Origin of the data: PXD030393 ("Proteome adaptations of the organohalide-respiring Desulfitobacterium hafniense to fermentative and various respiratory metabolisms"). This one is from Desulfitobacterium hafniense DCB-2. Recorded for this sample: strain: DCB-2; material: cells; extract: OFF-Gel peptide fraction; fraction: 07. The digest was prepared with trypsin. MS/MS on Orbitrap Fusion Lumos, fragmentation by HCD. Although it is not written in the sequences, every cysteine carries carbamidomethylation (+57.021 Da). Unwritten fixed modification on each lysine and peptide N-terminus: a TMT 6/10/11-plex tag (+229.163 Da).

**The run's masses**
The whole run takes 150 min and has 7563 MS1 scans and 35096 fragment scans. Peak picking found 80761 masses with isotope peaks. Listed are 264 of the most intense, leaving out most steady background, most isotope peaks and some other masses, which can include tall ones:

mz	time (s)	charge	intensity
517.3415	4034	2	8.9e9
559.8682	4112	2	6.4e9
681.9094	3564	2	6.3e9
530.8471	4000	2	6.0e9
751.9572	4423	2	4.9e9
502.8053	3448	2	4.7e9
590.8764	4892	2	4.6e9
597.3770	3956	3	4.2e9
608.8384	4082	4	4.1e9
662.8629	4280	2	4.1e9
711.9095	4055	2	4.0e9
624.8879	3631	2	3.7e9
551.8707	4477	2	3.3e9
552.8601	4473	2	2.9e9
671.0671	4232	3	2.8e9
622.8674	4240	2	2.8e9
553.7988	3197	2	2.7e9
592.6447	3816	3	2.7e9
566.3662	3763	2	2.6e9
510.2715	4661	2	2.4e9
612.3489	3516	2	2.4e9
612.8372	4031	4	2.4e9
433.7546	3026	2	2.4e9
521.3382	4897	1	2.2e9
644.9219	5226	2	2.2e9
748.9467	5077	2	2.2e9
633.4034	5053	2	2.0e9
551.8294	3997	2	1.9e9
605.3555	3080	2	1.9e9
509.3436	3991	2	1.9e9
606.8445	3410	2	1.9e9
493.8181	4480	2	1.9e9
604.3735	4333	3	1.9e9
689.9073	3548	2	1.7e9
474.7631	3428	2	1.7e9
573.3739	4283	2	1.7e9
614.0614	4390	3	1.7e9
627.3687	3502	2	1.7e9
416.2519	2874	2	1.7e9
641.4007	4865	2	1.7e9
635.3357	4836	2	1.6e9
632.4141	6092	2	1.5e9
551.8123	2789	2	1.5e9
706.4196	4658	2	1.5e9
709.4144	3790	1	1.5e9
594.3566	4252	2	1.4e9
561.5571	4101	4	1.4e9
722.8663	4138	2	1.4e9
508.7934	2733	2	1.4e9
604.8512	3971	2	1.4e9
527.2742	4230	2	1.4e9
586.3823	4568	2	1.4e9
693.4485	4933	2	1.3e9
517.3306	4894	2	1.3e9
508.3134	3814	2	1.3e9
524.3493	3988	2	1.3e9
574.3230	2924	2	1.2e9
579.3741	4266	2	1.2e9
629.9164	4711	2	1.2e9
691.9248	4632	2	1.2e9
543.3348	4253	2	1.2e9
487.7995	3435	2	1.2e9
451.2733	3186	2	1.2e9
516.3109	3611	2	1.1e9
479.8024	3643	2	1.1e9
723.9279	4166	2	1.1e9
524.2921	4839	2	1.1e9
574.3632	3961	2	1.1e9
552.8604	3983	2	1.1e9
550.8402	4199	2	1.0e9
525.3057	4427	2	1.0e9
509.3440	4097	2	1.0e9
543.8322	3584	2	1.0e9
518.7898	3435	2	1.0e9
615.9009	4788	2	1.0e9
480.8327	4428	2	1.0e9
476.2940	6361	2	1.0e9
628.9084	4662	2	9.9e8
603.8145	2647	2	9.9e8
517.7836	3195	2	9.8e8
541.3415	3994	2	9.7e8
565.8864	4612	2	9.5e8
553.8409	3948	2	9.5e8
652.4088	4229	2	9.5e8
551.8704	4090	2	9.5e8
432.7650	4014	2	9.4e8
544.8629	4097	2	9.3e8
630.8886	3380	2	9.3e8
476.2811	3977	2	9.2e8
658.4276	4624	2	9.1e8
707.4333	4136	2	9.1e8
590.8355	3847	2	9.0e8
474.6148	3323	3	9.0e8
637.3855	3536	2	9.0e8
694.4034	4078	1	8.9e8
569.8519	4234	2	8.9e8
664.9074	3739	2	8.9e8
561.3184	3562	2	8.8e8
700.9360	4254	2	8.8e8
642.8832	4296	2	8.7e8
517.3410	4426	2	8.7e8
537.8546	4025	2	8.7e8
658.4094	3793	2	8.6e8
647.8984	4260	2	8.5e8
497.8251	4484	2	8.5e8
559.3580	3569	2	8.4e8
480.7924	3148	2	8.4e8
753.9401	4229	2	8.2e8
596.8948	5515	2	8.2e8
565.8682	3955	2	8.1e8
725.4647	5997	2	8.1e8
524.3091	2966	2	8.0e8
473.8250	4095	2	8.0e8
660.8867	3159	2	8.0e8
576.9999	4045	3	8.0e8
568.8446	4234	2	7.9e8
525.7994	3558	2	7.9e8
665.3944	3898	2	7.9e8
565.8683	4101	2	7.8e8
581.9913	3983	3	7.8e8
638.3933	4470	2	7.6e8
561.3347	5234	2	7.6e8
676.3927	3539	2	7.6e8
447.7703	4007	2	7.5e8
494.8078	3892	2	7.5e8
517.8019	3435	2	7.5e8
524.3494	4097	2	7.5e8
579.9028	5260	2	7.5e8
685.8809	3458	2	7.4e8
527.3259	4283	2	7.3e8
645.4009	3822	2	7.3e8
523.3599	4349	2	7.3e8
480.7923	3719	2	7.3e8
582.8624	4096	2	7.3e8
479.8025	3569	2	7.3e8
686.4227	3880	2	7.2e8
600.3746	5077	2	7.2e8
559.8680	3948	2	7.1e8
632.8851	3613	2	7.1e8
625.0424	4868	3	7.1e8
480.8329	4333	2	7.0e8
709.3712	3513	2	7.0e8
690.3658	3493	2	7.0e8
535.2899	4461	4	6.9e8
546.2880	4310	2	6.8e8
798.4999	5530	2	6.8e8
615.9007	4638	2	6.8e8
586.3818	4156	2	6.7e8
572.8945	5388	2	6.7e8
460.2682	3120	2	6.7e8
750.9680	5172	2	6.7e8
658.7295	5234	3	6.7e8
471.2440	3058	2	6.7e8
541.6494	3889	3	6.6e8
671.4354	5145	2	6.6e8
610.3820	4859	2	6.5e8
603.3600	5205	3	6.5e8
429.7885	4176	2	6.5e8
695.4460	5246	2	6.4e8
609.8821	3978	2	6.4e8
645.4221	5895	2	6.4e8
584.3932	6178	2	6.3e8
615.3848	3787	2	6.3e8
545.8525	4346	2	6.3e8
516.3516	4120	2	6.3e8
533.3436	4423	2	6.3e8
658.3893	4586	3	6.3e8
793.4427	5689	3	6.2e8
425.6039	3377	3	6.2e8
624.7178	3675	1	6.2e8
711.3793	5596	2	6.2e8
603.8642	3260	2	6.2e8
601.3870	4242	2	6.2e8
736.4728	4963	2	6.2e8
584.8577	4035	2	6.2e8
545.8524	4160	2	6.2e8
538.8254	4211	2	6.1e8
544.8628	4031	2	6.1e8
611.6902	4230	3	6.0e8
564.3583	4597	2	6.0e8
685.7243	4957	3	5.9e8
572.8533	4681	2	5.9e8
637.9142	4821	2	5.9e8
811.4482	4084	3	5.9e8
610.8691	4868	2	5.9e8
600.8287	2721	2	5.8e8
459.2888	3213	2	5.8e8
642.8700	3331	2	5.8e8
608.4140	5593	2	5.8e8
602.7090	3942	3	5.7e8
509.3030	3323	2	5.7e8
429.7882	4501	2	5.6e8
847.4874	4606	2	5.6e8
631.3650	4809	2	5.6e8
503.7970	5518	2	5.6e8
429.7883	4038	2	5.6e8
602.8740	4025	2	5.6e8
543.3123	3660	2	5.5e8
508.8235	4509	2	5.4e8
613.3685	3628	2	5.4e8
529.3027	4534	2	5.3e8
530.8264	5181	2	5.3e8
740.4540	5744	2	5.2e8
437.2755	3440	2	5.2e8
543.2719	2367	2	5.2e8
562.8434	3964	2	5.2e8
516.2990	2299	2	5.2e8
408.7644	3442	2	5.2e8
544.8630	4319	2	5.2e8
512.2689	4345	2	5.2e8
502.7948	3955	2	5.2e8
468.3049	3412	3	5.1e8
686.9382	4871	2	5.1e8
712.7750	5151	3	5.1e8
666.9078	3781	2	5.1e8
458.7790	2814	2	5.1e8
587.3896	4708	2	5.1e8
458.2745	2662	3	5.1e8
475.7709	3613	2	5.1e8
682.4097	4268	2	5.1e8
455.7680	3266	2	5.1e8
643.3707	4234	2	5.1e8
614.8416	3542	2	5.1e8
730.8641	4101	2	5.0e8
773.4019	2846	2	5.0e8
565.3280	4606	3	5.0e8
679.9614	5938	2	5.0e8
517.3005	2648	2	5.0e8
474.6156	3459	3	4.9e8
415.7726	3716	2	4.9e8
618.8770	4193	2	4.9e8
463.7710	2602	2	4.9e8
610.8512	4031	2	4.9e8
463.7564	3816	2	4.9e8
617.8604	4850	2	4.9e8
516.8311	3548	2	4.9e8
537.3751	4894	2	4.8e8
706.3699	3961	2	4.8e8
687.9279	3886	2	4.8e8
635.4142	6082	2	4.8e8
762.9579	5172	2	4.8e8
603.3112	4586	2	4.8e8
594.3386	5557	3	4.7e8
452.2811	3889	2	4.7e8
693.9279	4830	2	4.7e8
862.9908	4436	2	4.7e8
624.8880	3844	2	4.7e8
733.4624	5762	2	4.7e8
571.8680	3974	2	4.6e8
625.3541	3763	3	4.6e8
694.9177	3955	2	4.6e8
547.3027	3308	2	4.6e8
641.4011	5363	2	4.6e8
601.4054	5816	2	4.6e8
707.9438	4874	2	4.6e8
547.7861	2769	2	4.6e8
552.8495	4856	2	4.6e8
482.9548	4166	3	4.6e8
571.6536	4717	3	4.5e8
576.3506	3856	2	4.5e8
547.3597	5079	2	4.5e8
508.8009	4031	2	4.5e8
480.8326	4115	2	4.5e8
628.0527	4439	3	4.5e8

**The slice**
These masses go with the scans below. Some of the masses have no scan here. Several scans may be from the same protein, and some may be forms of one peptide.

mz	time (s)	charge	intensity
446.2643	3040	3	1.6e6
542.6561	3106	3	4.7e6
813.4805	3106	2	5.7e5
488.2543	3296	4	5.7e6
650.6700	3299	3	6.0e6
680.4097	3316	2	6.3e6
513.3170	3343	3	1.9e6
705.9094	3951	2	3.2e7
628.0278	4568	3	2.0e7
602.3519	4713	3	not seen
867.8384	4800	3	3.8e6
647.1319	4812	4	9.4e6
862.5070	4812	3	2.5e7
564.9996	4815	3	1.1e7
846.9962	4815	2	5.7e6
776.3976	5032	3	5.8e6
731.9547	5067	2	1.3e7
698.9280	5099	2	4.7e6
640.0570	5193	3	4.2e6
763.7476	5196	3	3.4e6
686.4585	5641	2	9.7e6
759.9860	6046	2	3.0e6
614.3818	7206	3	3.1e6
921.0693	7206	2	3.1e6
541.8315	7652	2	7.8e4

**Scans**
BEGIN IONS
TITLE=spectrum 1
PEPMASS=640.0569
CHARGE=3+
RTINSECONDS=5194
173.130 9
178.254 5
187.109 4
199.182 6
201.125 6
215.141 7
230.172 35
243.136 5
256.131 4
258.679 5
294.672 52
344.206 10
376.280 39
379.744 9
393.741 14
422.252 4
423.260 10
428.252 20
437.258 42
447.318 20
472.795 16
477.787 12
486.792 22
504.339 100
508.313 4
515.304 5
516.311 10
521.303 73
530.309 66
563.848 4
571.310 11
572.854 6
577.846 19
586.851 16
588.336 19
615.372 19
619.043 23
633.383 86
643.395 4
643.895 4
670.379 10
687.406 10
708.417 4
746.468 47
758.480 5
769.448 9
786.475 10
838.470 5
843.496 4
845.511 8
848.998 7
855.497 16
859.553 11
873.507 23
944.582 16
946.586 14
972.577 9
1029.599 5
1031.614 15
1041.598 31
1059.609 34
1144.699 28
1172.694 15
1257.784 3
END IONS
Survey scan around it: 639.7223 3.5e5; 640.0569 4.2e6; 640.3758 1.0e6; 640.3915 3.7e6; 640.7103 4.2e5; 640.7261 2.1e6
First choice: RSDVVSVSLLEGAK, confident, 99%
From: Trk system potassium uptake protein TrkA (Dhaf_2907, B8FYK7)
Peaks accounted for: 173.130 is int SL-CO; 187.109 is int VS; 201.125 is int SL; 215.141 is int LE-CO; 230.172 is cleaved tag; 243.136 is int LE; 294.672 is b3^2+; 344.206 is b4^2+; 376.280 is y1; 393.741 is b5^2+; 428.252 is b6-H2O^2+; 437.258 is b6^2+; 447.318 is y2; 477.787 is b7-H2O^2+; 486.792 is b7^2+; 504.339 is y3; 521.303 is b8-H2O^2+; 530.309 is b8^2+; 571.310 is b3-NH3; 577.846 is b9-H2O^2+; 586.851 is b9^2+; 588.336 is b3; 615.372 is y4-H2O; 633.383 is y4; 643.395 is b10^2+; 643.895 is b10^2+ M+1; 670.379 is b4-NH3; 687.406 is b4; 746.468 is y5; 758.480 is a5; 769.448 is b5-NH3; 786.475 is b5; 845.511 is a6; 855.497 is b6-H2O; 859.553 is y6; 873.507 is b6; 944.582 is a7; 946.586 is y7; 972.577 is b7; 1031.614 is a8; 1041.598 is b8-H2O; 1059.609 is b8; 1144.699 is a9; 1172.694 is b9

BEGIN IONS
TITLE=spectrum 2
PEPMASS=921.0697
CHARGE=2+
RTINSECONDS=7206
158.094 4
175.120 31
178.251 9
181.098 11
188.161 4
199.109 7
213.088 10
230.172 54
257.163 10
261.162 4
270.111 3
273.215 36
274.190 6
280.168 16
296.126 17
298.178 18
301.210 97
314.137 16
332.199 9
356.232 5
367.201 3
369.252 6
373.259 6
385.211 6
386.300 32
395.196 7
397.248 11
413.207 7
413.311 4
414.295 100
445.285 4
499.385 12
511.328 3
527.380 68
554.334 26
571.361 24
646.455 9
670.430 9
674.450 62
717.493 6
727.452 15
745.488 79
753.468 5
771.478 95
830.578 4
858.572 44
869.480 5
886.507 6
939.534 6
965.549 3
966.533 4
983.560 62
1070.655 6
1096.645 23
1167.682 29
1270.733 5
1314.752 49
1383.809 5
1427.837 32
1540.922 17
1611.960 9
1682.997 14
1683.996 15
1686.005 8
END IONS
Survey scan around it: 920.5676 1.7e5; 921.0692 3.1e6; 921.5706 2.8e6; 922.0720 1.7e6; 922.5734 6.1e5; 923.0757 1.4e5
First choice: AIIFALPDTVPTVVR, confident, 99%
From: Trk system potassium uptake protein TrkA (Dhaf_2907, B8FYK7)
Peaks accounted for: 158.094 is y1-NH3; 175.120 is y1; 181.098 is int PT-H2O; 199.109 is int PT; 213.088 is int PD; 230.172 is cleaved tag; 257.163 is y2-NH3; 261.162 is int IF; 273.215 is a1; 274.190 is y2; 280.168 is int TVP-H2O; 296.126 is int PDT-H2O; 298.178 is int TVP; 301.210 is b1; 314.137 is int PDT; 332.199 is int IFA; 356.232 is y3-NH3; 373.259 is y3; 386.300 is a2; 397.248 is int VPTV; 413.207 is int PDTV; 414.295 is b2; 445.285 is int IIFA; 499.385 is a3; 527.380 is b3; 554.334 is y5-NH3; 571.361 is y5; 646.455 is a4; 670.430 is y6; 674.450 is b4; 717.493 is a5; 745.488 is b5; 753.468 is y7-H2O; 771.478 is y7; 830.578 is a6; 858.572 is b6; 869.480 is y8-NH3; 886.507 is y8; 965.549 is y9-H2O; 966.533 is y9-NH3; 983.560 is y9; 1070.655 is b8; 1096.645 is y10; 1167.682 is y11; 1314.752 is y12; 1427.837 is y13; 1540.922 is y14

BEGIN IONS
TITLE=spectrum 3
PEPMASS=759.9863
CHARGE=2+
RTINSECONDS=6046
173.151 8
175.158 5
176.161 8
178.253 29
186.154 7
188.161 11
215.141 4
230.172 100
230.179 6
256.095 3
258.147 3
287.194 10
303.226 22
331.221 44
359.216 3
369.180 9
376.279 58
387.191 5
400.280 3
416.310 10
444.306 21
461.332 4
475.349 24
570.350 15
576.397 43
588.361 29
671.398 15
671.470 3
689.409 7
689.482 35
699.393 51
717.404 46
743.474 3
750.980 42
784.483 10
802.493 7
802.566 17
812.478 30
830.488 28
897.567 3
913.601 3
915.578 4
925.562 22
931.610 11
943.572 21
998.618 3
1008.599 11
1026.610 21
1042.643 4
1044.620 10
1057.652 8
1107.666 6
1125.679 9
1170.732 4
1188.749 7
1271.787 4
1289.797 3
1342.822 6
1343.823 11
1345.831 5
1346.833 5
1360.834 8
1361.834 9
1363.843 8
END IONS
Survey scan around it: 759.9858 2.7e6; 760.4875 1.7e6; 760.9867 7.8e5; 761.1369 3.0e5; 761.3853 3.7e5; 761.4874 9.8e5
First choice: TIGSEIVLTK, possible, 60%; alternatively TIGESILVTK, unlikely, 15%
Peaks accounted for (best match): 215.141 is int LT; 230.172 is cleaved tag; 258.147 is int IGS; 303.226 is a1; 331.221 is b1; 376.279 is y1; 387.191 is int IGSE; 416.310 is a2; 444.306 is b2; 570.350 is b4-H2O; 588.361 is b4; 671.470 is y4-H2O; 689.409 is a5; 689.482 is y4; 699.393 is b5-H2O; 717.404 is b5; 750.980 is p-H2O^2+; 802.493 is a6; 802.566 is y5; 812.478 is b6-H2O; 830.488 is b6; 913.601 is y6-H2O; 931.610 is y6; 1042.643 is b8; 1057.652 is y8-H2O; 1125.679 is b9-H2O; 1170.732 is y9-H2O; 1188.749 is y9

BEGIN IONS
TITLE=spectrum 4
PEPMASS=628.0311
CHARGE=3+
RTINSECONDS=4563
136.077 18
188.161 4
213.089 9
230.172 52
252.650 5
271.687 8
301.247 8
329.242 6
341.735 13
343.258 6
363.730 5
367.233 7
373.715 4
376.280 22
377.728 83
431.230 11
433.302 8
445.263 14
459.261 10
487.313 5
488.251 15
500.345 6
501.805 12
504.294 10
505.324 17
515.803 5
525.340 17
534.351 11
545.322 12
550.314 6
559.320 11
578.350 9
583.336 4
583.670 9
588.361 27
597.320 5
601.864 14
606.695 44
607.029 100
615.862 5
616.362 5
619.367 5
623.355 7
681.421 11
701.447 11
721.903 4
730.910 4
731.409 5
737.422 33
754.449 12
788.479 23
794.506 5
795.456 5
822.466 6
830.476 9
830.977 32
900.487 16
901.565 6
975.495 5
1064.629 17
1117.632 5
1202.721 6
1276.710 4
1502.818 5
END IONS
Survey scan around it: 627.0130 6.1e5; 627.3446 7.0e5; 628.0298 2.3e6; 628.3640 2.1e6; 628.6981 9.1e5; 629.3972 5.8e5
First choice: VGRPDYISLM(+15.99)EK, probable, 90%
From: Trk system potassium uptake protein TrkA (Dhaf_2907, B8FYK7)
Peaks accounted for: 136.077 is imm Y; 230.172 is cleaved tag; 271.687 is b3^2+; 301.247 is a1; 329.242 is b1; 376.280 is y1; 377.728 is b5^2+; 459.261 is b6^2+; 487.313 is y2-H2O; 505.324 is y2; 515.803 is b7^2+; 525.340 is b3-NH3; 550.314 is b8-H2O^2+; 559.320 is b8^2+; 588.361 is y3-CH4SO; 606.695 is p-CH4SO^3+; 615.862 is b9^2+; 616.362 is b9^2+ M+1; 701.447 is y4-CH4SO; 737.422 is b5-NH3; 754.449 is b5; 788.479 is y5-CH4SO; 900.487 is b6-NH3; 901.565 is y6-CH4SO; 1064.629 is y7-CH4SO; 1117.632 is b8; 1276.710 is y9-CH4SO

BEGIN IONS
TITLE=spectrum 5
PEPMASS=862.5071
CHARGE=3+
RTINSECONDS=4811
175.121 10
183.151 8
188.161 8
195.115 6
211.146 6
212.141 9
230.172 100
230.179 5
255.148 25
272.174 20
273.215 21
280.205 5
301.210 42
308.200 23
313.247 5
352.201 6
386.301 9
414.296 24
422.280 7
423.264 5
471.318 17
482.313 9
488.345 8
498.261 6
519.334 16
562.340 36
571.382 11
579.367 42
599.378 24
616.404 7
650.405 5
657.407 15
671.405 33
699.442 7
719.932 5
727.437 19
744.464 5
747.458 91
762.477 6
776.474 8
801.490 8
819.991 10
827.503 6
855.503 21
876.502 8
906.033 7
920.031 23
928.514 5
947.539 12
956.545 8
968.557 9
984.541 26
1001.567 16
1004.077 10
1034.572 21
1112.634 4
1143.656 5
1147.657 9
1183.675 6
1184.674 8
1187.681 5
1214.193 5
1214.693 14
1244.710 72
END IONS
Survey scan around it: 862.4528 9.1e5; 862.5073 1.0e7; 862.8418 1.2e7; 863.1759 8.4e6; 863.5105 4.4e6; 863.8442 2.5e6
First choice: ALGQQQEKPLSAEPAPPLPR, confident, 99%
From: Transcriptional regulator, XRE family (Dhaf_3128, B8G090)
Peaks accounted for: 175.121 is y1; 183.151 is int PL-CO; 195.115 is int PP; 211.146 is int PL; 230.172 is cleaved tag; 255.148 is y2-NH3; 272.174 is y2; 273.215 is a1; 301.210 is b1; 308.200 is int PPL; 386.301 is a2; 414.296 is b2; 471.318 is b3; 482.313 is y4; 498.261 is int PLSAE; 562.340 is y5-NH3; 571.382 is a4; 579.367 is y5; 599.378 is b4; 650.405 is y6; 671.405 is b8^2+; 699.442 is a5; 719.932 is b9^2+; 727.437 is b5; 747.458 is y7; 776.474 is b10^2+; 801.490 is y13^2+; 819.991 is b11^2+; 827.503 is a6; 855.503 is b6; 876.502 is y8; 920.031 is b13^2+; 947.539 is y9; 956.545 is a7; 968.557 is b14^2+; 984.541 is b7; 1004.077 is b15^2+; 1034.572 is y10; 1147.657 is y11; 1244.710 is y12

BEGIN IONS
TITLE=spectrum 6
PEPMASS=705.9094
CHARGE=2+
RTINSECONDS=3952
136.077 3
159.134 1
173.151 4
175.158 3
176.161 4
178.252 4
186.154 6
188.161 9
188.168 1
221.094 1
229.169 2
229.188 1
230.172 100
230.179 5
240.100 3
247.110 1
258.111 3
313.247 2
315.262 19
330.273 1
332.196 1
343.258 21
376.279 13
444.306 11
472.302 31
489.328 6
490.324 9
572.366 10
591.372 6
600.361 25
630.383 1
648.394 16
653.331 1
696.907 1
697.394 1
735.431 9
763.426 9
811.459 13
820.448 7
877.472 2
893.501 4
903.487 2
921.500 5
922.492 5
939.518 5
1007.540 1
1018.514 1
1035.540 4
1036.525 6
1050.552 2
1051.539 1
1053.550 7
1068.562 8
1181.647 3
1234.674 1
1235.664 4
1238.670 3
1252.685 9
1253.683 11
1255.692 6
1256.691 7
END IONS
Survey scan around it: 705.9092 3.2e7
First choice: LEQYGTNK, confident, 99%
From: P-type Ca(2+) transporter (Dhaf_2380, B8FTH5)
Peaks accounted for: 136.077 is imm Y; 221.094 is int YG; 230.172 is cleaved tag; 240.100 is int EQ-H2O; 258.111 is int EQ; 315.262 is a1; 343.258 is b1; 376.279 is y1; 444.306 is a2; 472.302 is b2; 490.324 is y2; 572.366 is a3; 591.372 is y3; 600.361 is b3; 630.383 is y4-H2O; 648.394 is y4; 696.907 is p-H2O^2+; 697.394 is p-NH3^2+; 735.431 is a4; 763.426 is b4; 811.459 is y5; 820.448 is b5; 893.501 is a6; 903.487 is b6-H2O; 921.500 is b6; 922.492 is y6-NH3; 939.518 is y6; 1007.540 is a7; 1018.514 is b7-NH3; 1035.540 is b7; 1050.552 is y7-H2O; 1051.539 is y7-NH3; 1068.562 is y7

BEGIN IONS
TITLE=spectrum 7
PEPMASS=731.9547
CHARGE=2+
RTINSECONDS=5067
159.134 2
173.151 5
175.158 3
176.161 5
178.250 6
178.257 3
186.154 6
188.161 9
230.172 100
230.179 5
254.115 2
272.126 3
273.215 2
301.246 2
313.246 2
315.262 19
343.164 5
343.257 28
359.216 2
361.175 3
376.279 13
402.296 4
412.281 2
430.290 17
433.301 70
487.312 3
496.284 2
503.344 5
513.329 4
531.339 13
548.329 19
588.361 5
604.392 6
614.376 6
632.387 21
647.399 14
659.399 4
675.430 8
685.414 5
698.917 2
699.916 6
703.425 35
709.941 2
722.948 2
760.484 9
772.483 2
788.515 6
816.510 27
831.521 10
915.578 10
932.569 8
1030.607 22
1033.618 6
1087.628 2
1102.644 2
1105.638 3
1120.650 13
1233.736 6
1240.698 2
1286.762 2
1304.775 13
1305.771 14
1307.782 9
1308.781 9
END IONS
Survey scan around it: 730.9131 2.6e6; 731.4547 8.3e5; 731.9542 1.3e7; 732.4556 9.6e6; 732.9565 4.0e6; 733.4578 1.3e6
First choice: LSTTALVDGK, confident, 99%
From: P-type Ca(2+) transporter (Dhaf_2380, B8FTH5)
Peaks accounted for: 230.172 is cleaved tag; 272.126 is int VDG; 315.262 is a1; 343.257 is b1; 361.175 is int STTA; 376.279 is y1; 402.296 is a2; 412.281 is b2-H2O; 430.290 is b2; 433.301 is y2; 503.344 is a3; 513.329 is b3-H2O; 531.339 is b3; 548.329 is y3; 604.392 is a4; 614.376 is b4-H2O; 632.387 is b4; 647.399 is y4; 675.430 is a5; 685.414 is b5-H2O; 703.425 is b5; 722.948 is p-H2O^2+; 760.484 is y5; 788.515 is a6; 816.510 is b6; 831.521 is y6; 915.578 is b7; 932.569 is y7; 1030.607 is b8; 1033.618 is y8; 1087.628 is b9; 1102.644 is y9-H2O; 1120.650 is y9

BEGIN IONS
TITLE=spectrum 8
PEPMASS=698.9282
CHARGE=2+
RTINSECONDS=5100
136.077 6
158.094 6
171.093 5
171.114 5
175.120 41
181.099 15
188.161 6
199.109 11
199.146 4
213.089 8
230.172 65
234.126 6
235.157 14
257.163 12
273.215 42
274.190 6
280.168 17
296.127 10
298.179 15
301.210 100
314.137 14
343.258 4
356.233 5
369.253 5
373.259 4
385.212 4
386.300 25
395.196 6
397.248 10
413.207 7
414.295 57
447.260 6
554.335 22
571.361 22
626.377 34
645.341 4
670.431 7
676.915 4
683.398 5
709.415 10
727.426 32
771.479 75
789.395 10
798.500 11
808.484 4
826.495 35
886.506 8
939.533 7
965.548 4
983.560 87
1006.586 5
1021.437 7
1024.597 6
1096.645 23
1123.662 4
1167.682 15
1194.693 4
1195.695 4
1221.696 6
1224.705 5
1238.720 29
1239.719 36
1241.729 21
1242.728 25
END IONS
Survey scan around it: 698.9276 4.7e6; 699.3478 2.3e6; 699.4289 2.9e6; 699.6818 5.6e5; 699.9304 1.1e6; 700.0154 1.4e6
Compared with scan 2, the neutral mass is about 444.28 Da lighter. Shared peaks include scan 2's y2, y3, y5, y6, y7, y8, y9 and y10. Shifted by that mass: that scan's b8 to 626.377 (b4 here).
First choice: ALPDTVPTVVR, confident, 99%
From: Trk system potassium uptake protein TrkA (Dhaf_2907, B8FYK7)
Peaks accounted for: 158.094 is y1-NH3; 171.114 is int PT-CO; 175.120 is y1; 181.099 is int PT-H2O; 199.109 is int PT; 199.146 is int VV; 213.089 is int PD; 230.172 is cleaved tag; 257.163 is y2-NH3; 273.215 is a1; 274.190 is y2; 280.168 is int TVP-H2O; 296.127 is int PDT-H2O; 298.179 is int TVP; 301.210 is b1; 314.137 is int PDT; 356.233 is y3-NH3; 373.259 is y3; 386.300 is a2; 397.248 is int VPTV; 413.207 is int PDTV; 414.295 is b2; 554.335 is y5-NH3; 571.361 is y5; 626.377 is b4; 670.431 is y6; 709.415 is b5-H2O; 727.426 is b5; 771.479 is y7; 798.500 is a6; 808.484 is b6-H2O; 826.495 is b6; 886.506 is y8; 965.548 is y9-H2O; 983.560 is y9; 1006.586 is b8-H2O; 1024.597 is b8; 1096.645 is y10; 1123.662 is b9

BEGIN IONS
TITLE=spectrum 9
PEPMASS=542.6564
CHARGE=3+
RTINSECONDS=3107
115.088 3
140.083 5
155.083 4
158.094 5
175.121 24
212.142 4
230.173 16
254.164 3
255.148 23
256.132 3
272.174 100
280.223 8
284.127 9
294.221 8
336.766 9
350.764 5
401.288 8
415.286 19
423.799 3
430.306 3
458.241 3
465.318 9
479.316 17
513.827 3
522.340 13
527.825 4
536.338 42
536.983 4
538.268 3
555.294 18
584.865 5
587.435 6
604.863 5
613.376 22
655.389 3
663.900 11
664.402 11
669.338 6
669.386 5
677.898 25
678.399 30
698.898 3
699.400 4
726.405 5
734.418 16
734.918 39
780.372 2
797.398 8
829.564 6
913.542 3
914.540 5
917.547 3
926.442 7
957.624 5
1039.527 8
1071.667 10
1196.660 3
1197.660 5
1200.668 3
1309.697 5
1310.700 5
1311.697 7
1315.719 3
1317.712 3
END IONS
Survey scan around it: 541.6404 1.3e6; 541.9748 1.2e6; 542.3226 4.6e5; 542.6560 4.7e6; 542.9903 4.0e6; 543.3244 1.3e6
First choice: KIEQNPGEPR, confident, 99%
From: Stage 0 sporulation protein A homolog (Dhaf_4626, B8FXM6)
Peaks accounted for: 155.083 is int PG; 158.094 is y1-NH3; 175.121 is y1; 230.173 is cleaved tag; 254.164 is y2-H2O; 255.148 is y2-NH3; 272.174 is y2; 284.127 is int PGE; 294.221 is b1^2+; 350.764 is b2^2+; 415.286 is b3^2+; 458.241 is y4; 479.316 is b4^2+; 527.825 is b5-NH3^2+; 536.338 is b5^2+; 536.983 is p-NH3^3+; 538.268 is y5-NH3; 555.294 is y5; 584.865 is b6^2+; 587.435 is b1; 604.863 is b7-NH3^2+; 613.376 is b7^2+; 669.338 is y6; 669.386 is b8-NH3^2+; 677.898 is b8^2+; 678.399 is b8^2+ M+1; 780.372 is y7-NH3; 797.398 is y7; 829.564 is b3; 926.442 is y8; 957.624 is b4; 1039.527 is y9; 1071.667 is b5

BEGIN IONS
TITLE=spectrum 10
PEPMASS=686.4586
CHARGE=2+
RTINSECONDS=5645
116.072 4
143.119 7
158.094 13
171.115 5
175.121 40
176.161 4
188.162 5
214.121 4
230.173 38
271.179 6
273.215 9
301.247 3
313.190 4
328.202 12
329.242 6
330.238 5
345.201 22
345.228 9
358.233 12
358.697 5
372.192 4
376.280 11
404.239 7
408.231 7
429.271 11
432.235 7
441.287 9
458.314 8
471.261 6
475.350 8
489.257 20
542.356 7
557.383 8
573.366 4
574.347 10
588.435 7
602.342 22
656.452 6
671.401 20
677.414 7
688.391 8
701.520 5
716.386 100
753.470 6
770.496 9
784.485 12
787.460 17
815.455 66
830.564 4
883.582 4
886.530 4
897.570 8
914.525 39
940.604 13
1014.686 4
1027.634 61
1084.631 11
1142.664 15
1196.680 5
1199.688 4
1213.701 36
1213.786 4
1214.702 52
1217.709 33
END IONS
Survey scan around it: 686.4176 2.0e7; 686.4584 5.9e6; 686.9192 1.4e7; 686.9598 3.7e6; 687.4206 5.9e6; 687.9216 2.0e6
First choice: QALEIIVK, probable, 90%
From: Methyl-accepting chemotaxis sensory transducer (Dhaf_4075, B8FT68)
Peaks accounted for: 230.173 is cleaved tag; 330.238 is a1; 358.233 is b1; 376.280 is y1; 429.271 is b2; 475.350 is y2; 542.356 is b3; 588.435 is y3; 671.401 is b4; 701.520 is y4; 784.485 is b5; 830.564 is y5; 897.570 is b6; 1014.686 is y7
Probable second peptide in the scan: DSGLNVVIGLR (2+), giving 175.121 is y1; 345.228 is y3; 432.235 is b2; 458.314 is y4; 489.257 is b3; 557.383 is y5; 602.342 is b4; 656.452 is y6; 716.386 is b5; 770.496 is y7; 815.455 is b6; 883.582 is y8; 914.525 is b7; 940.604 is y9; 1027.634 is y10; 1084.631 is b9

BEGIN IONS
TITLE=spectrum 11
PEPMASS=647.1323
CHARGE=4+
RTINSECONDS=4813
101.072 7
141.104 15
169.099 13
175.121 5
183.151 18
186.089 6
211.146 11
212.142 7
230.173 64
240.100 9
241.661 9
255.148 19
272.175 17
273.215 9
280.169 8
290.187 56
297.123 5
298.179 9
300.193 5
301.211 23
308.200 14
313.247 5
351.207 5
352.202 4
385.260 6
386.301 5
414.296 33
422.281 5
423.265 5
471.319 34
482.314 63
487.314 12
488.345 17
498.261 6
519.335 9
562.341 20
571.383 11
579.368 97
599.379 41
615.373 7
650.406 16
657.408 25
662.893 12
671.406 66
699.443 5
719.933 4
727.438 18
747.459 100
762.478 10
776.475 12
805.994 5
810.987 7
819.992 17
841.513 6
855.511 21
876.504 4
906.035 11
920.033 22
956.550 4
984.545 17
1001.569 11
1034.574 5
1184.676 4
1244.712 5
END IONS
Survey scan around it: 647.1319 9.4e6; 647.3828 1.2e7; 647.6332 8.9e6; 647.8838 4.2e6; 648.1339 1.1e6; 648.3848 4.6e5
The same neutral mass as scan 5, at another charge and at about the same time. Recurring here: that scan's y2, y4, y5, y6, y7, y8, y10 and y12.
First choice: ALGQQQEKPLSAEPAPPLPR, confident, 99%
From: Transcriptional regulator, XRE family (Dhaf_3128, B8G090)
Peaks accounted for: 101.072 is imm Q; 141.104 is int PA-CO; 169.099 is int PA; 175.121 is y1; 183.151 is int PL-CO; 186.089 is int GQ; 211.146 is int PL; 230.173 is cleaved tag; 241.661 is y4^2+; 255.148 is y2-NH3; 272.175 is y2; 273.215 is a1; 280.169 is int PLS-H2O; 290.187 is y5^2+; 298.179 is int PLS; 301.211 is b1; 308.200 is int PPL; 385.260 is y3; 386.301 is a2; 414.296 is b2; 471.319 is b3; 482.314 is y4; 487.314 is int EK; 498.261 is int PLSAE; 562.341 is y5-NH3; 571.383 is a4; 579.368 is y5; 599.379 is b4; 615.373 is int QEK; 650.406 is y6; 662.893 is b8-NH3^2+; 671.406 is b8^2+; 699.443 is a5; 719.933 is b9^2+; 727.438 is b5; 747.459 is y7; 776.475 is b10^2+; 810.987 is b11-H2O^2+; 819.992 is b11^2+; 855.511 is b12^2+; 876.504 is y8; 920.033 is b13^2+; 956.550 is a7; 984.545 is b7; 1034.574 is y10; 1244.712 is y12

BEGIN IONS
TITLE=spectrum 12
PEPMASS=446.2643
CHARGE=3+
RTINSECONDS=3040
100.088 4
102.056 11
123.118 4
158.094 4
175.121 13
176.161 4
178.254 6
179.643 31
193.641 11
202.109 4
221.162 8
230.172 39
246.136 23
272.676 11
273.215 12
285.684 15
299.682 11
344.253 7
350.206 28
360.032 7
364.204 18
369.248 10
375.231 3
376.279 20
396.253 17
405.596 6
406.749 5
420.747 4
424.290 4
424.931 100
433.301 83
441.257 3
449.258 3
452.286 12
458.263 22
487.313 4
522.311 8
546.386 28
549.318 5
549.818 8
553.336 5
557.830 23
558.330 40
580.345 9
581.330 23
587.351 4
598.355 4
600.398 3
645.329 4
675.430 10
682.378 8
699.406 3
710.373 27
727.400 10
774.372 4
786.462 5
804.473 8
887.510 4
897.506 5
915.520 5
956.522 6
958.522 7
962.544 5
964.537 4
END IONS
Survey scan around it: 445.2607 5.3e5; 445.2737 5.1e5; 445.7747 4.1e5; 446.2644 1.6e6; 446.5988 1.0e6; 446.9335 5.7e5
First choice: RM(+15.99)EELGK, confident, 99%
From: P-type Ca(2+) transporter (Dhaf_2380, B8FTH5)
Peaks accounted for: 102.056 is imm E; 193.641 is b1^2+; 230.172 is cleaved tag; 376.279 is y1; 424.931 is p-CH4SO^3+; 433.301 is y2; 546.386 is y3; 598.355 is b3-CH4SO; 645.329 is b3-NH3; 675.430 is y4; 727.400 is b4-CH4SO; 774.372 is b4-NH3; 786.462 is y5-H2O; 804.473 is y5; 887.510 is y6-CH4SO; 897.506 is b6-CH4SO

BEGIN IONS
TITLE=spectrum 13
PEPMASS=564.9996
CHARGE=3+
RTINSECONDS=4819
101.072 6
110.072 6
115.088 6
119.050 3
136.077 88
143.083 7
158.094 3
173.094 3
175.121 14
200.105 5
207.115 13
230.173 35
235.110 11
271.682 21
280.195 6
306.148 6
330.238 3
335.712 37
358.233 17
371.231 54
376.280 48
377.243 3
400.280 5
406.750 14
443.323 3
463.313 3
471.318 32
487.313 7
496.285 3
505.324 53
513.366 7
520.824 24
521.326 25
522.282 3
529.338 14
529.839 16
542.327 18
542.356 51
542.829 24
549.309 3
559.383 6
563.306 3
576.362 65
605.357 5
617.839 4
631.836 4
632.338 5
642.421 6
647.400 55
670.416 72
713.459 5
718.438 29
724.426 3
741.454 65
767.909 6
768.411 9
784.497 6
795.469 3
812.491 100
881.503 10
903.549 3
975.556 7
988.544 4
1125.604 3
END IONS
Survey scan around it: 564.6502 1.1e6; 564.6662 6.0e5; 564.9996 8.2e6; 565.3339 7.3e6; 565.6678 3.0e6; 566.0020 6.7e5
First choice: QLAQAAYAAAEK, confident, 99%
From: FMN-binding domain protein (Dhaf_3775, B8FRN1)
Peaks accounted for: 101.072 is imm Q; 115.088 is int AA-CO; 136.077 is imm Y; 143.083 is int AA; 200.105 is int AQ; 207.115 is int AY-CO; 230.173 is cleaved tag; 235.110 is int AY; 306.148 is int AAY; 330.238 is a1; 358.233 is b1; 376.280 is y1; 443.323 is a2; 471.318 is b2; 487.313 is y2-H2O; 505.324 is y2; 542.356 is b3; 576.362 is y3; 642.421 is a4; 647.400 is y4; 670.416 is b4; 713.459 is a5; 718.438 is y5; 724.426 is b5-NH3; 741.454 is b5; 784.497 is a6; 795.469 is b6-NH3; 812.491 is b6; 881.503 is y6; 975.556 is b7

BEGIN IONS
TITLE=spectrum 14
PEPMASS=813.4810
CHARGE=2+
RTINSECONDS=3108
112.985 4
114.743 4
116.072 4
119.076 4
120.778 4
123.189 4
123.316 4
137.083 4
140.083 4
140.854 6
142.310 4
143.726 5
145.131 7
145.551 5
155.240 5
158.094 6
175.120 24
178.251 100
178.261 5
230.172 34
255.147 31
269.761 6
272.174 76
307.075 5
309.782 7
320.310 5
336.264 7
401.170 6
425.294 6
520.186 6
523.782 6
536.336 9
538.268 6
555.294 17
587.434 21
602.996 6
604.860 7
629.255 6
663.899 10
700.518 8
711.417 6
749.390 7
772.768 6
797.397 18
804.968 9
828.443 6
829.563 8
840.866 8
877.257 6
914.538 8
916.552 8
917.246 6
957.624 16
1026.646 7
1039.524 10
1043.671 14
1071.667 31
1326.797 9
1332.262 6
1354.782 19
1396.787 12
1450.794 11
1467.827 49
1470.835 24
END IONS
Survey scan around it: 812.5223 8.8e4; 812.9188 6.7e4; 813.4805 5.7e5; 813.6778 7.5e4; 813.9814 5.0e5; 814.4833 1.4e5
The same neutral mass as scan 9, in a different charge state and at about the same time. The peaks in common include scan 9's b4, b5, b5^2+, y1, y2, y5, y7 and y9.
First choice: KIEQNPGEPR, confident, 99%
From: Stage 0 sporulation protein A homolog (Dhaf_4626, B8FXM6)
Peaks accounted for: 158.094 is y1-NH3; 175.120 is y1; 230.172 is cleaved tag; 255.147 is y2-NH3; 272.174 is y2; 536.336 is b5^2+; 538.268 is y5-NH3; 555.294 is y5; 587.434 is b1; 604.860 is b7-NH3^2+; 700.518 is b2; 797.397 is y7; 804.968 is p-NH3^2+; 829.563 is b3; 957.624 is b4; 1039.524 is y9; 1043.671 is a5; 1071.667 is b5; 1326.797 is a8; 1354.782 is b8

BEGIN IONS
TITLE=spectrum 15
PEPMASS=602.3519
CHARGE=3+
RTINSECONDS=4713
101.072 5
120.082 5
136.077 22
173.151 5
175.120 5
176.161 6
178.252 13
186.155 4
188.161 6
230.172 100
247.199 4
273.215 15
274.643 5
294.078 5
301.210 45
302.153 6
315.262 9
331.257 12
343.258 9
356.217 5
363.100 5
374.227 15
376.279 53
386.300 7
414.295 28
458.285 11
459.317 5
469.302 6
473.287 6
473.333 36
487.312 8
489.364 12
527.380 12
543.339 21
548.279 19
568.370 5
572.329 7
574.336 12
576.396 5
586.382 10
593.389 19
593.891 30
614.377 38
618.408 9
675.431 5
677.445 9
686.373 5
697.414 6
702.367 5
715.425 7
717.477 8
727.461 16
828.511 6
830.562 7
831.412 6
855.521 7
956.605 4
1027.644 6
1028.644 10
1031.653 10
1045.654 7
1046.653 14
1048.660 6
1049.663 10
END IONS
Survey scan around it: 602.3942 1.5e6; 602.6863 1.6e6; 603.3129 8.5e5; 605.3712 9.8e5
First choice: AIEALQQM(+15.99)TTPK, confident, 99%
From: P-type Ca(2+) transporter (Dhaf_2380, B8FTH5)
Peaks accounted for: 101.072 is imm Q; 230.172 is cleaved tag; 273.215 is a1; 301.210 is b1; 376.279 is y1; 386.300 is a2; 414.295 is b2; 473.333 is y2; 543.339 is b3; 586.382 is a4; 614.377 is b4; 675.431 is y4; 727.461 is b5; 855.521 is b6

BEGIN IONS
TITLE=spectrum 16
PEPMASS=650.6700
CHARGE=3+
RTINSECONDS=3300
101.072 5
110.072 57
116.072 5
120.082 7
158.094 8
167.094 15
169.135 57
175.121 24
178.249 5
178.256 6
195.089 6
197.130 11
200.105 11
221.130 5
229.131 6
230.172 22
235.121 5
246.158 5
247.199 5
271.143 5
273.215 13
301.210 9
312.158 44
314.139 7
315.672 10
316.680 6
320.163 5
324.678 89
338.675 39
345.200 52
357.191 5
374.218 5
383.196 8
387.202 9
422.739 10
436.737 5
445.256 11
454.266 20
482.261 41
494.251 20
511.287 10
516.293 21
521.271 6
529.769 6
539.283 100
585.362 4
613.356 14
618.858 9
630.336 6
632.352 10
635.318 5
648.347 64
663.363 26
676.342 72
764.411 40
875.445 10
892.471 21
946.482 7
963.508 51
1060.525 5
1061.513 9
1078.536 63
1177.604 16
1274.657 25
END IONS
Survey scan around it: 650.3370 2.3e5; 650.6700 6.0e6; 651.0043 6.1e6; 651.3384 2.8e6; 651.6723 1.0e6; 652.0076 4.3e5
First choice: DHGHPVDAQTFAAQAR, confident, 99%
From: Transcriptional regulator, MerR family (Dhaf_1962, B8FR87)
Peaks accounted for: 101.072 is imm Q; 110.072 is imm H; 120.082 is imm F; 158.094 is y1-NH3; 167.094 is int HG-CO; 169.135 is int PV-CO; 175.121 is y1; 195.089 is int HG; 197.130 is int PV; 200.105 is int AQ; 229.131 is y2-NH3; 230.172 is cleaved tag; 235.121 is int HP; 246.158 is y2; 271.143 is int AAQ; 312.158 is int PVD; 320.163 is int TFA; 338.675 is b4^2+; 345.200 is b1; 357.191 is y3-NH3; 374.218 is y3; 383.196 is int PVDA; 387.202 is b5^2+; 436.737 is b6^2+; 445.256 is y4; 454.266 is a2; 482.261 is b2; 494.251 is b7^2+; 511.287 is a3; 516.293 is y5; 521.271 is b3-H2O; 529.769 is b8^2+; 539.283 is b3; 635.318 is b10-H2O^2+; 648.347 is a4; 663.363 is y6; 676.342 is b4; 764.411 is y7; 875.445 is y8-NH3; 892.471 is y8; 946.482 is y9-NH3; 963.508 is y9; 1060.525 is y10-H2O; 1061.513 is y10-NH3; 1078.536 is y10; 1177.604 is y11; 1274.657 is y12

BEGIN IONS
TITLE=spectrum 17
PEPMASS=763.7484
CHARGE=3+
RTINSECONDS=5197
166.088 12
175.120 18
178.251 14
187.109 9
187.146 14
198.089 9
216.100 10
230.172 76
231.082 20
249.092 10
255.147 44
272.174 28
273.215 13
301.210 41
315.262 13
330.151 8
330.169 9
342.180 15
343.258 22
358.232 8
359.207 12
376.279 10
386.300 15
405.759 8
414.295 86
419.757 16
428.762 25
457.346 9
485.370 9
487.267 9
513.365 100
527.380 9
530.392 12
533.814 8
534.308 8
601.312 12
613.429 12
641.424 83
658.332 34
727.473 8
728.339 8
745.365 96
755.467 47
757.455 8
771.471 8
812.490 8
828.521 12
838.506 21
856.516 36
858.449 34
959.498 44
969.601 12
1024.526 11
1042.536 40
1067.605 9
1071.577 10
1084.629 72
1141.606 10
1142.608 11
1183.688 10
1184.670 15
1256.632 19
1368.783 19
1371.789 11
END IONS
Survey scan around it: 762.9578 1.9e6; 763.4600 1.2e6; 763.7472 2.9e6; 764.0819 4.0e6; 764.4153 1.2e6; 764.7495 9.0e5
First choice: AIVQNTLDVM(+15.99)TISGNGASPR, confident, 99%
From: Trk system potassium uptake protein TrkA (Dhaf_2907, B8FYK7)
Peaks accounted for: 175.120 is y1; 198.089 is int NT-H2O; 216.100 is int NT; 230.172 is cleaved tag; 231.082 is int M(+15.99)T-H2O; 249.092 is int M(+15.99)T; 255.147 is y2-NH3; 272.174 is y2; 273.215 is a1; 301.210 is b1; 330.169 is int TLD; 342.180 is y3-NH3; 359.207 is y3; 386.300 is a2; 414.295 is b2; 485.370 is a3; 487.267 is y5; 513.365 is b3; 601.312 is y6; 613.429 is a4; 641.424 is b4; 658.332 is y7; 727.473 is a5; 728.339 is y8-NH3; 745.365 is y8; 755.467 is b5; 828.521 is a6; 838.506 is b6-H2O; 856.516 is b6; 858.449 is y9; 959.498 is y10; 969.601 is b7; 1042.536 is y11-CH4SO; 1067.605 is b8-NH3; 1084.629 is b8; 1141.606 is y12-CH4SO; 1142.608 is y12-CH4SO M+1; 1183.688 is b9; 1256.632 is y13-CH4SO

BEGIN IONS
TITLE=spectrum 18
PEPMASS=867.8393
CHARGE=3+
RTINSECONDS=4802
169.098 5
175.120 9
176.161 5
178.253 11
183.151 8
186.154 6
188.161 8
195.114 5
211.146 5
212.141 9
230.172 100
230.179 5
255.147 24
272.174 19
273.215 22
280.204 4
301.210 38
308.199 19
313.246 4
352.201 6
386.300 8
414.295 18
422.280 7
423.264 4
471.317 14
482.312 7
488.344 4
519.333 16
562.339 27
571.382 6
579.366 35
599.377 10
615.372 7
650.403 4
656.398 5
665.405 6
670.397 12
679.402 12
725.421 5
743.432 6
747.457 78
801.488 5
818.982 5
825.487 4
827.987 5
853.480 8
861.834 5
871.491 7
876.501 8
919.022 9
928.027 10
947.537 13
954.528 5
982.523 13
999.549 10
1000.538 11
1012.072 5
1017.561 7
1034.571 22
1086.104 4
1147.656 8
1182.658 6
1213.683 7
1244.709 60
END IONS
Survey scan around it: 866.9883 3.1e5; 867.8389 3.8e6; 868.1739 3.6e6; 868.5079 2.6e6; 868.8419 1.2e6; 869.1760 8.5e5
First choice: no reliable match

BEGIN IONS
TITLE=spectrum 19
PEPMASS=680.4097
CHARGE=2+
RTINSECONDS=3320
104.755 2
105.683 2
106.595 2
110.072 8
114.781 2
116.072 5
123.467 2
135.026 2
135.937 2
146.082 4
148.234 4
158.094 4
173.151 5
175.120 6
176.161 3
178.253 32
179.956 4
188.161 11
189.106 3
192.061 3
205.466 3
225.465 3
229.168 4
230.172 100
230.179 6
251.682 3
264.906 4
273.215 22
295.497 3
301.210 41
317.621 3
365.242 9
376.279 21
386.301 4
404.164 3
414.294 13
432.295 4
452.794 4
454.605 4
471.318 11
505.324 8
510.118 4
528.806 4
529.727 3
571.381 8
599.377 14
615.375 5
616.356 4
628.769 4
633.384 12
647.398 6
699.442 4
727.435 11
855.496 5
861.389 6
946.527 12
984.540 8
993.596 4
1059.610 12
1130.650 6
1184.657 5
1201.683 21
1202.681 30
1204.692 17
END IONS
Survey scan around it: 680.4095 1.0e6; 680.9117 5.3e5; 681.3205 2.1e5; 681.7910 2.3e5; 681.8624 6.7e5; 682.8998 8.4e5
Against scan 5, the neutral mass is about 1225.69 Da lighter. Recurring here: scan 5's b1, b2, b3, b4, b5, b6 and b7.
First choice: ALGQQQEK, confident, 99%
From: Transcriptional regulator, XRE family (Dhaf_3128, B8G090)
Peaks accounted for: 230.172 is cleaved tag; 273.215 is a1; 301.210 is b1; 376.279 is y1; 386.301 is a2; 414.294 is b2; 471.318 is b3; 505.324 is y2; 571.381 is a4; 599.377 is b4; 615.375 is y3-H2O; 616.356 is y3-NH3; 633.384 is y3; 699.442 is a5; 727.435 is b5; 855.496 is b6; 946.527 is y6; 984.540 is b7; 1059.610 is y7

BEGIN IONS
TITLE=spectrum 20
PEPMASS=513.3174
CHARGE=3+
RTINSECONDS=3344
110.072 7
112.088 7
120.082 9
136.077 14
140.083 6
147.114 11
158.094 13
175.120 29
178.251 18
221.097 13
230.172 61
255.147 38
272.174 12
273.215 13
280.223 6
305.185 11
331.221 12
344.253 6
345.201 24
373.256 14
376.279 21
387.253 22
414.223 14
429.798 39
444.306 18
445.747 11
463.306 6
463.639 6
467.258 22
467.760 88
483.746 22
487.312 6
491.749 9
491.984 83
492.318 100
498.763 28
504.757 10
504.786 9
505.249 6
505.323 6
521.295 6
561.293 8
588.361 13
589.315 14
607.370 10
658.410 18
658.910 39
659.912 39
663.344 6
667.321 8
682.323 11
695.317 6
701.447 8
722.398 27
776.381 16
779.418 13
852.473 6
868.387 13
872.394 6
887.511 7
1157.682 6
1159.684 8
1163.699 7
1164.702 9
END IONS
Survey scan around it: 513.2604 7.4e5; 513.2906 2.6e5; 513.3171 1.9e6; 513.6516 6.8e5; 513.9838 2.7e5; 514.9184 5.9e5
First choice: KGEIM(+15.99)EK, probable, 90%
From: Transcriptional regulator, MerR family (Dhaf_1962, B8FR87)
Peaks accounted for: 230.172 is cleaved tag; 376.279 is y1; 387.253 is b3^2+; 467.258 is y6-H2O^2+; 487.312 is y2-H2O; 505.323 is y2

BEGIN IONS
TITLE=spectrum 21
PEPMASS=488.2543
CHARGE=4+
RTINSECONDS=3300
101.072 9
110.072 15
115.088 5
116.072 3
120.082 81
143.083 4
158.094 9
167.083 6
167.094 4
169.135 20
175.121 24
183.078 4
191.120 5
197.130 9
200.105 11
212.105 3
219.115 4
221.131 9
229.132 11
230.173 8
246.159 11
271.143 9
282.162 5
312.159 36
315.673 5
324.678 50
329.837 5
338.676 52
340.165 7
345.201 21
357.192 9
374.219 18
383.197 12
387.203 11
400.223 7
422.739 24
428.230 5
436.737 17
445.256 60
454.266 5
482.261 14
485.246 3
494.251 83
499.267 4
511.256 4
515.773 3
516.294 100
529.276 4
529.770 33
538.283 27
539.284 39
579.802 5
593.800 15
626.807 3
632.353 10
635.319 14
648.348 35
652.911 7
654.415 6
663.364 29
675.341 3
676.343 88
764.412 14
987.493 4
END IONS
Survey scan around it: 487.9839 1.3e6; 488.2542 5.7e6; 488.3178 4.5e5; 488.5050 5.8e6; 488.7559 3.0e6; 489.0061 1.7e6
Same neutral mass as scan 16, in a different charge state and at about the same time. The peaks in common include that scan's b8^2+, y1, y2, y3, y4, y5, y6 and y7.
First choice: DHGHPVDAQTFAAQAR, confident, 99%
From: Transcriptional regulator, MerR family (Dhaf_1962, B8FR87)
Peaks accounted for: 101.072 is imm Q; 110.072 is imm H; 115.088 is int AA-CO; 120.082 is imm F; 143.083 is int AA; 158.094 is y1-NH3; 169.135 is int PV-CO; 175.121 is y1; 191.120 is int FA-CO; 197.130 is int PV; 200.105 is int AQ; 219.115 is int FA; 229.132 is y2-NH3; 230.173 is cleaved tag; 246.159 is y2; 271.143 is int AAQ; 312.159 is int PVD; 329.837 is b7^3+; 338.676 is b4^2+; 345.201 is b1; 357.192 is y3-NH3; 374.219 is y3; 383.197 is int PVDA; 387.203 is b5^2+; 428.230 is y4-NH3; 436.737 is b6^2+; 445.256 is y4; 454.266 is a2; 482.261 is b2; 485.246 is b7-H2O^2+; 494.251 is b7^2+; 499.267 is y5-NH3; 511.256 is int PVDAQ; 516.294 is y5; 529.770 is b8^2+; 539.284 is b3; 593.800 is b9^2+; 635.319 is b10-H2O^2+; 648.348 is a4; 663.364 is y6; 676.343 is b4; 764.412 is y7; 987.493 is b7

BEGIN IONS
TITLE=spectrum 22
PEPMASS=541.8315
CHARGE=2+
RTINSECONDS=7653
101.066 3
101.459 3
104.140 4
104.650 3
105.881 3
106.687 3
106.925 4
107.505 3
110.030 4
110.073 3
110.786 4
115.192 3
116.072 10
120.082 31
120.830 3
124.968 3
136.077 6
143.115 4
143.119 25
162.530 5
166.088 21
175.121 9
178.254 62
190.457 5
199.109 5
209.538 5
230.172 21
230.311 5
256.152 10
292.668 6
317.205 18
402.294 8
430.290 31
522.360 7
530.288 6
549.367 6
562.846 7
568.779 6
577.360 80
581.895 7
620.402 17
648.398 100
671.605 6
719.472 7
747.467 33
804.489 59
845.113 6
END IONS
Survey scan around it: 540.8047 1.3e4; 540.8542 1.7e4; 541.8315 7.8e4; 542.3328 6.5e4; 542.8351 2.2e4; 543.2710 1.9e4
First choice: SIFAVGIF, confident, 99%
From: P-type Ca(2+) transporter (Dhaf_2380, B8FTH5)
Peaks accounted for: 120.082 is imm F; 166.088 is y1; 230.172 is cleaved tag; 317.205 is b1; 402.294 is a2; 430.290 is b2; 549.367 is a3; 577.360 is b3; 620.402 is a4; 648.398 is b4; 719.472 is a5; 747.467 is b5; 804.489 is b6

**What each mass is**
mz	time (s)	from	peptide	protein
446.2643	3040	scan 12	RM(+15.99)EELGK	P-type Ca(2+) transporter (B8FTH5)
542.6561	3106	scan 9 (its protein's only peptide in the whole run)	KIEQNPGEPR	Stage 0 sporulation protein A homolog (B8FXM6) (rests on one peptide)
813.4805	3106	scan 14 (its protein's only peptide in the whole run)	KIEQNPGEPR	Stage 0 sporulation protein A homolog (B8FXM6) (rests on one peptide)
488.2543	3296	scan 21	DHGHPVDAQTFAAQAR	Transcriptional regulator, MerR family (B8FR87)
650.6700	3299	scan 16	DHGHPVDAQTFAAQAR	Transcriptional regulator, MerR family (B8FR87)
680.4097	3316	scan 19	ALGQQQEK	Transcriptional regulator, XRE family (B8G090)
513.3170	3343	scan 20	KGEIM(+15.99)EK	Transcriptional regulator, MerR family (B8FR87)
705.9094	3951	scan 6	LEQYGTNK	P-type Ca(2+) transporter (B8FTH5)
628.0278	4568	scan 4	VGRPDYISLM(+15.99)EK	Trk system potassium uptake protein TrkA (B8FYK7)
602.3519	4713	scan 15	AIEALQQM(+15.99)TTPK	P-type Ca(2+) transporter (B8FTH5)
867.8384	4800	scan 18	not assigned	-
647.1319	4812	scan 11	ALGQQQEKPLSAEPAPPLPR	Transcriptional regulator, XRE family (B8G090)
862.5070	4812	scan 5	ALGQQQEKPLSAEPAPPLPR	Transcriptional regulator, XRE family (B8G090)
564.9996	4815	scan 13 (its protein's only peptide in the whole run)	QLAQAAYAAAEK	FMN-binding domain protein (B8FRN1) (rests on one peptide)
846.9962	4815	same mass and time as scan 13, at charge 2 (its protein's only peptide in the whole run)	QLAQAAYAAAEK	FMN-binding domain protein (B8FRN1) (rests on one peptide)
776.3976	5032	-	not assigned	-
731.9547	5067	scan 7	LSTTALVDGK	P-type Ca(2+) transporter (B8FTH5)
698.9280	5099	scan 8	ALPDTVPTVVR	Trk system potassium uptake protein TrkA (B8FYK7)
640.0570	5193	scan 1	RSDVVSVSLLEGAK	Trk system potassium uptake protein TrkA (B8FYK7)
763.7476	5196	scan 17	AIVQNTLDVM(+15.99)TISGNGASPR	Trk system potassium uptake protein TrkA (B8FYK7)
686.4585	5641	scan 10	QALEIIVK	Methyl-accepting chemotaxis sensory transducer (B8FT68)
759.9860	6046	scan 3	TIGSEIVLTK (uncertain)	-
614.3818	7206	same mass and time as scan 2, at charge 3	AIIFALPDTVPTVVR	Trk system potassium uptake protein TrkA (B8FYK7)
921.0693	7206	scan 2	AIIFALPDTVPTVVR	Trk system potassium uptake protein TrkA (B8FYK7)
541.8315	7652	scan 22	SIFAVGIF	P-type Ca(2+) transporter (B8FTH5)

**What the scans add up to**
- Scans 1, 2, 4, 8 and 17: 5 peptides of Trk system potassium uptake protein TrkA (Dhaf_2907, B8FYK7). These scans cover residues 37-56, 326-337, 360-373 and 427-441 of its 450 residues.
- Scans 5, 11 and 19: 2 peptides of Transcriptional regulator, XRE family (Dhaf_3128, B8G090). These scans cover residues 74-93 of its 267 residues.
- Scans 6, 7, 12, 15 and 22: 5 peptides of P-type Ca(2+) transporter (Dhaf_2380, B8FTH5). These scans cover residues 31-38, 103-114, 237-243, 449-458 and 812-819 of its 882 residues.
- Scans 16, 20 and 21: 2 peptides of Transcriptional regulator, MerR family (Dhaf_1962, B8FR87). These scans cover residues 110-116 and 200-215 of its 250 residues.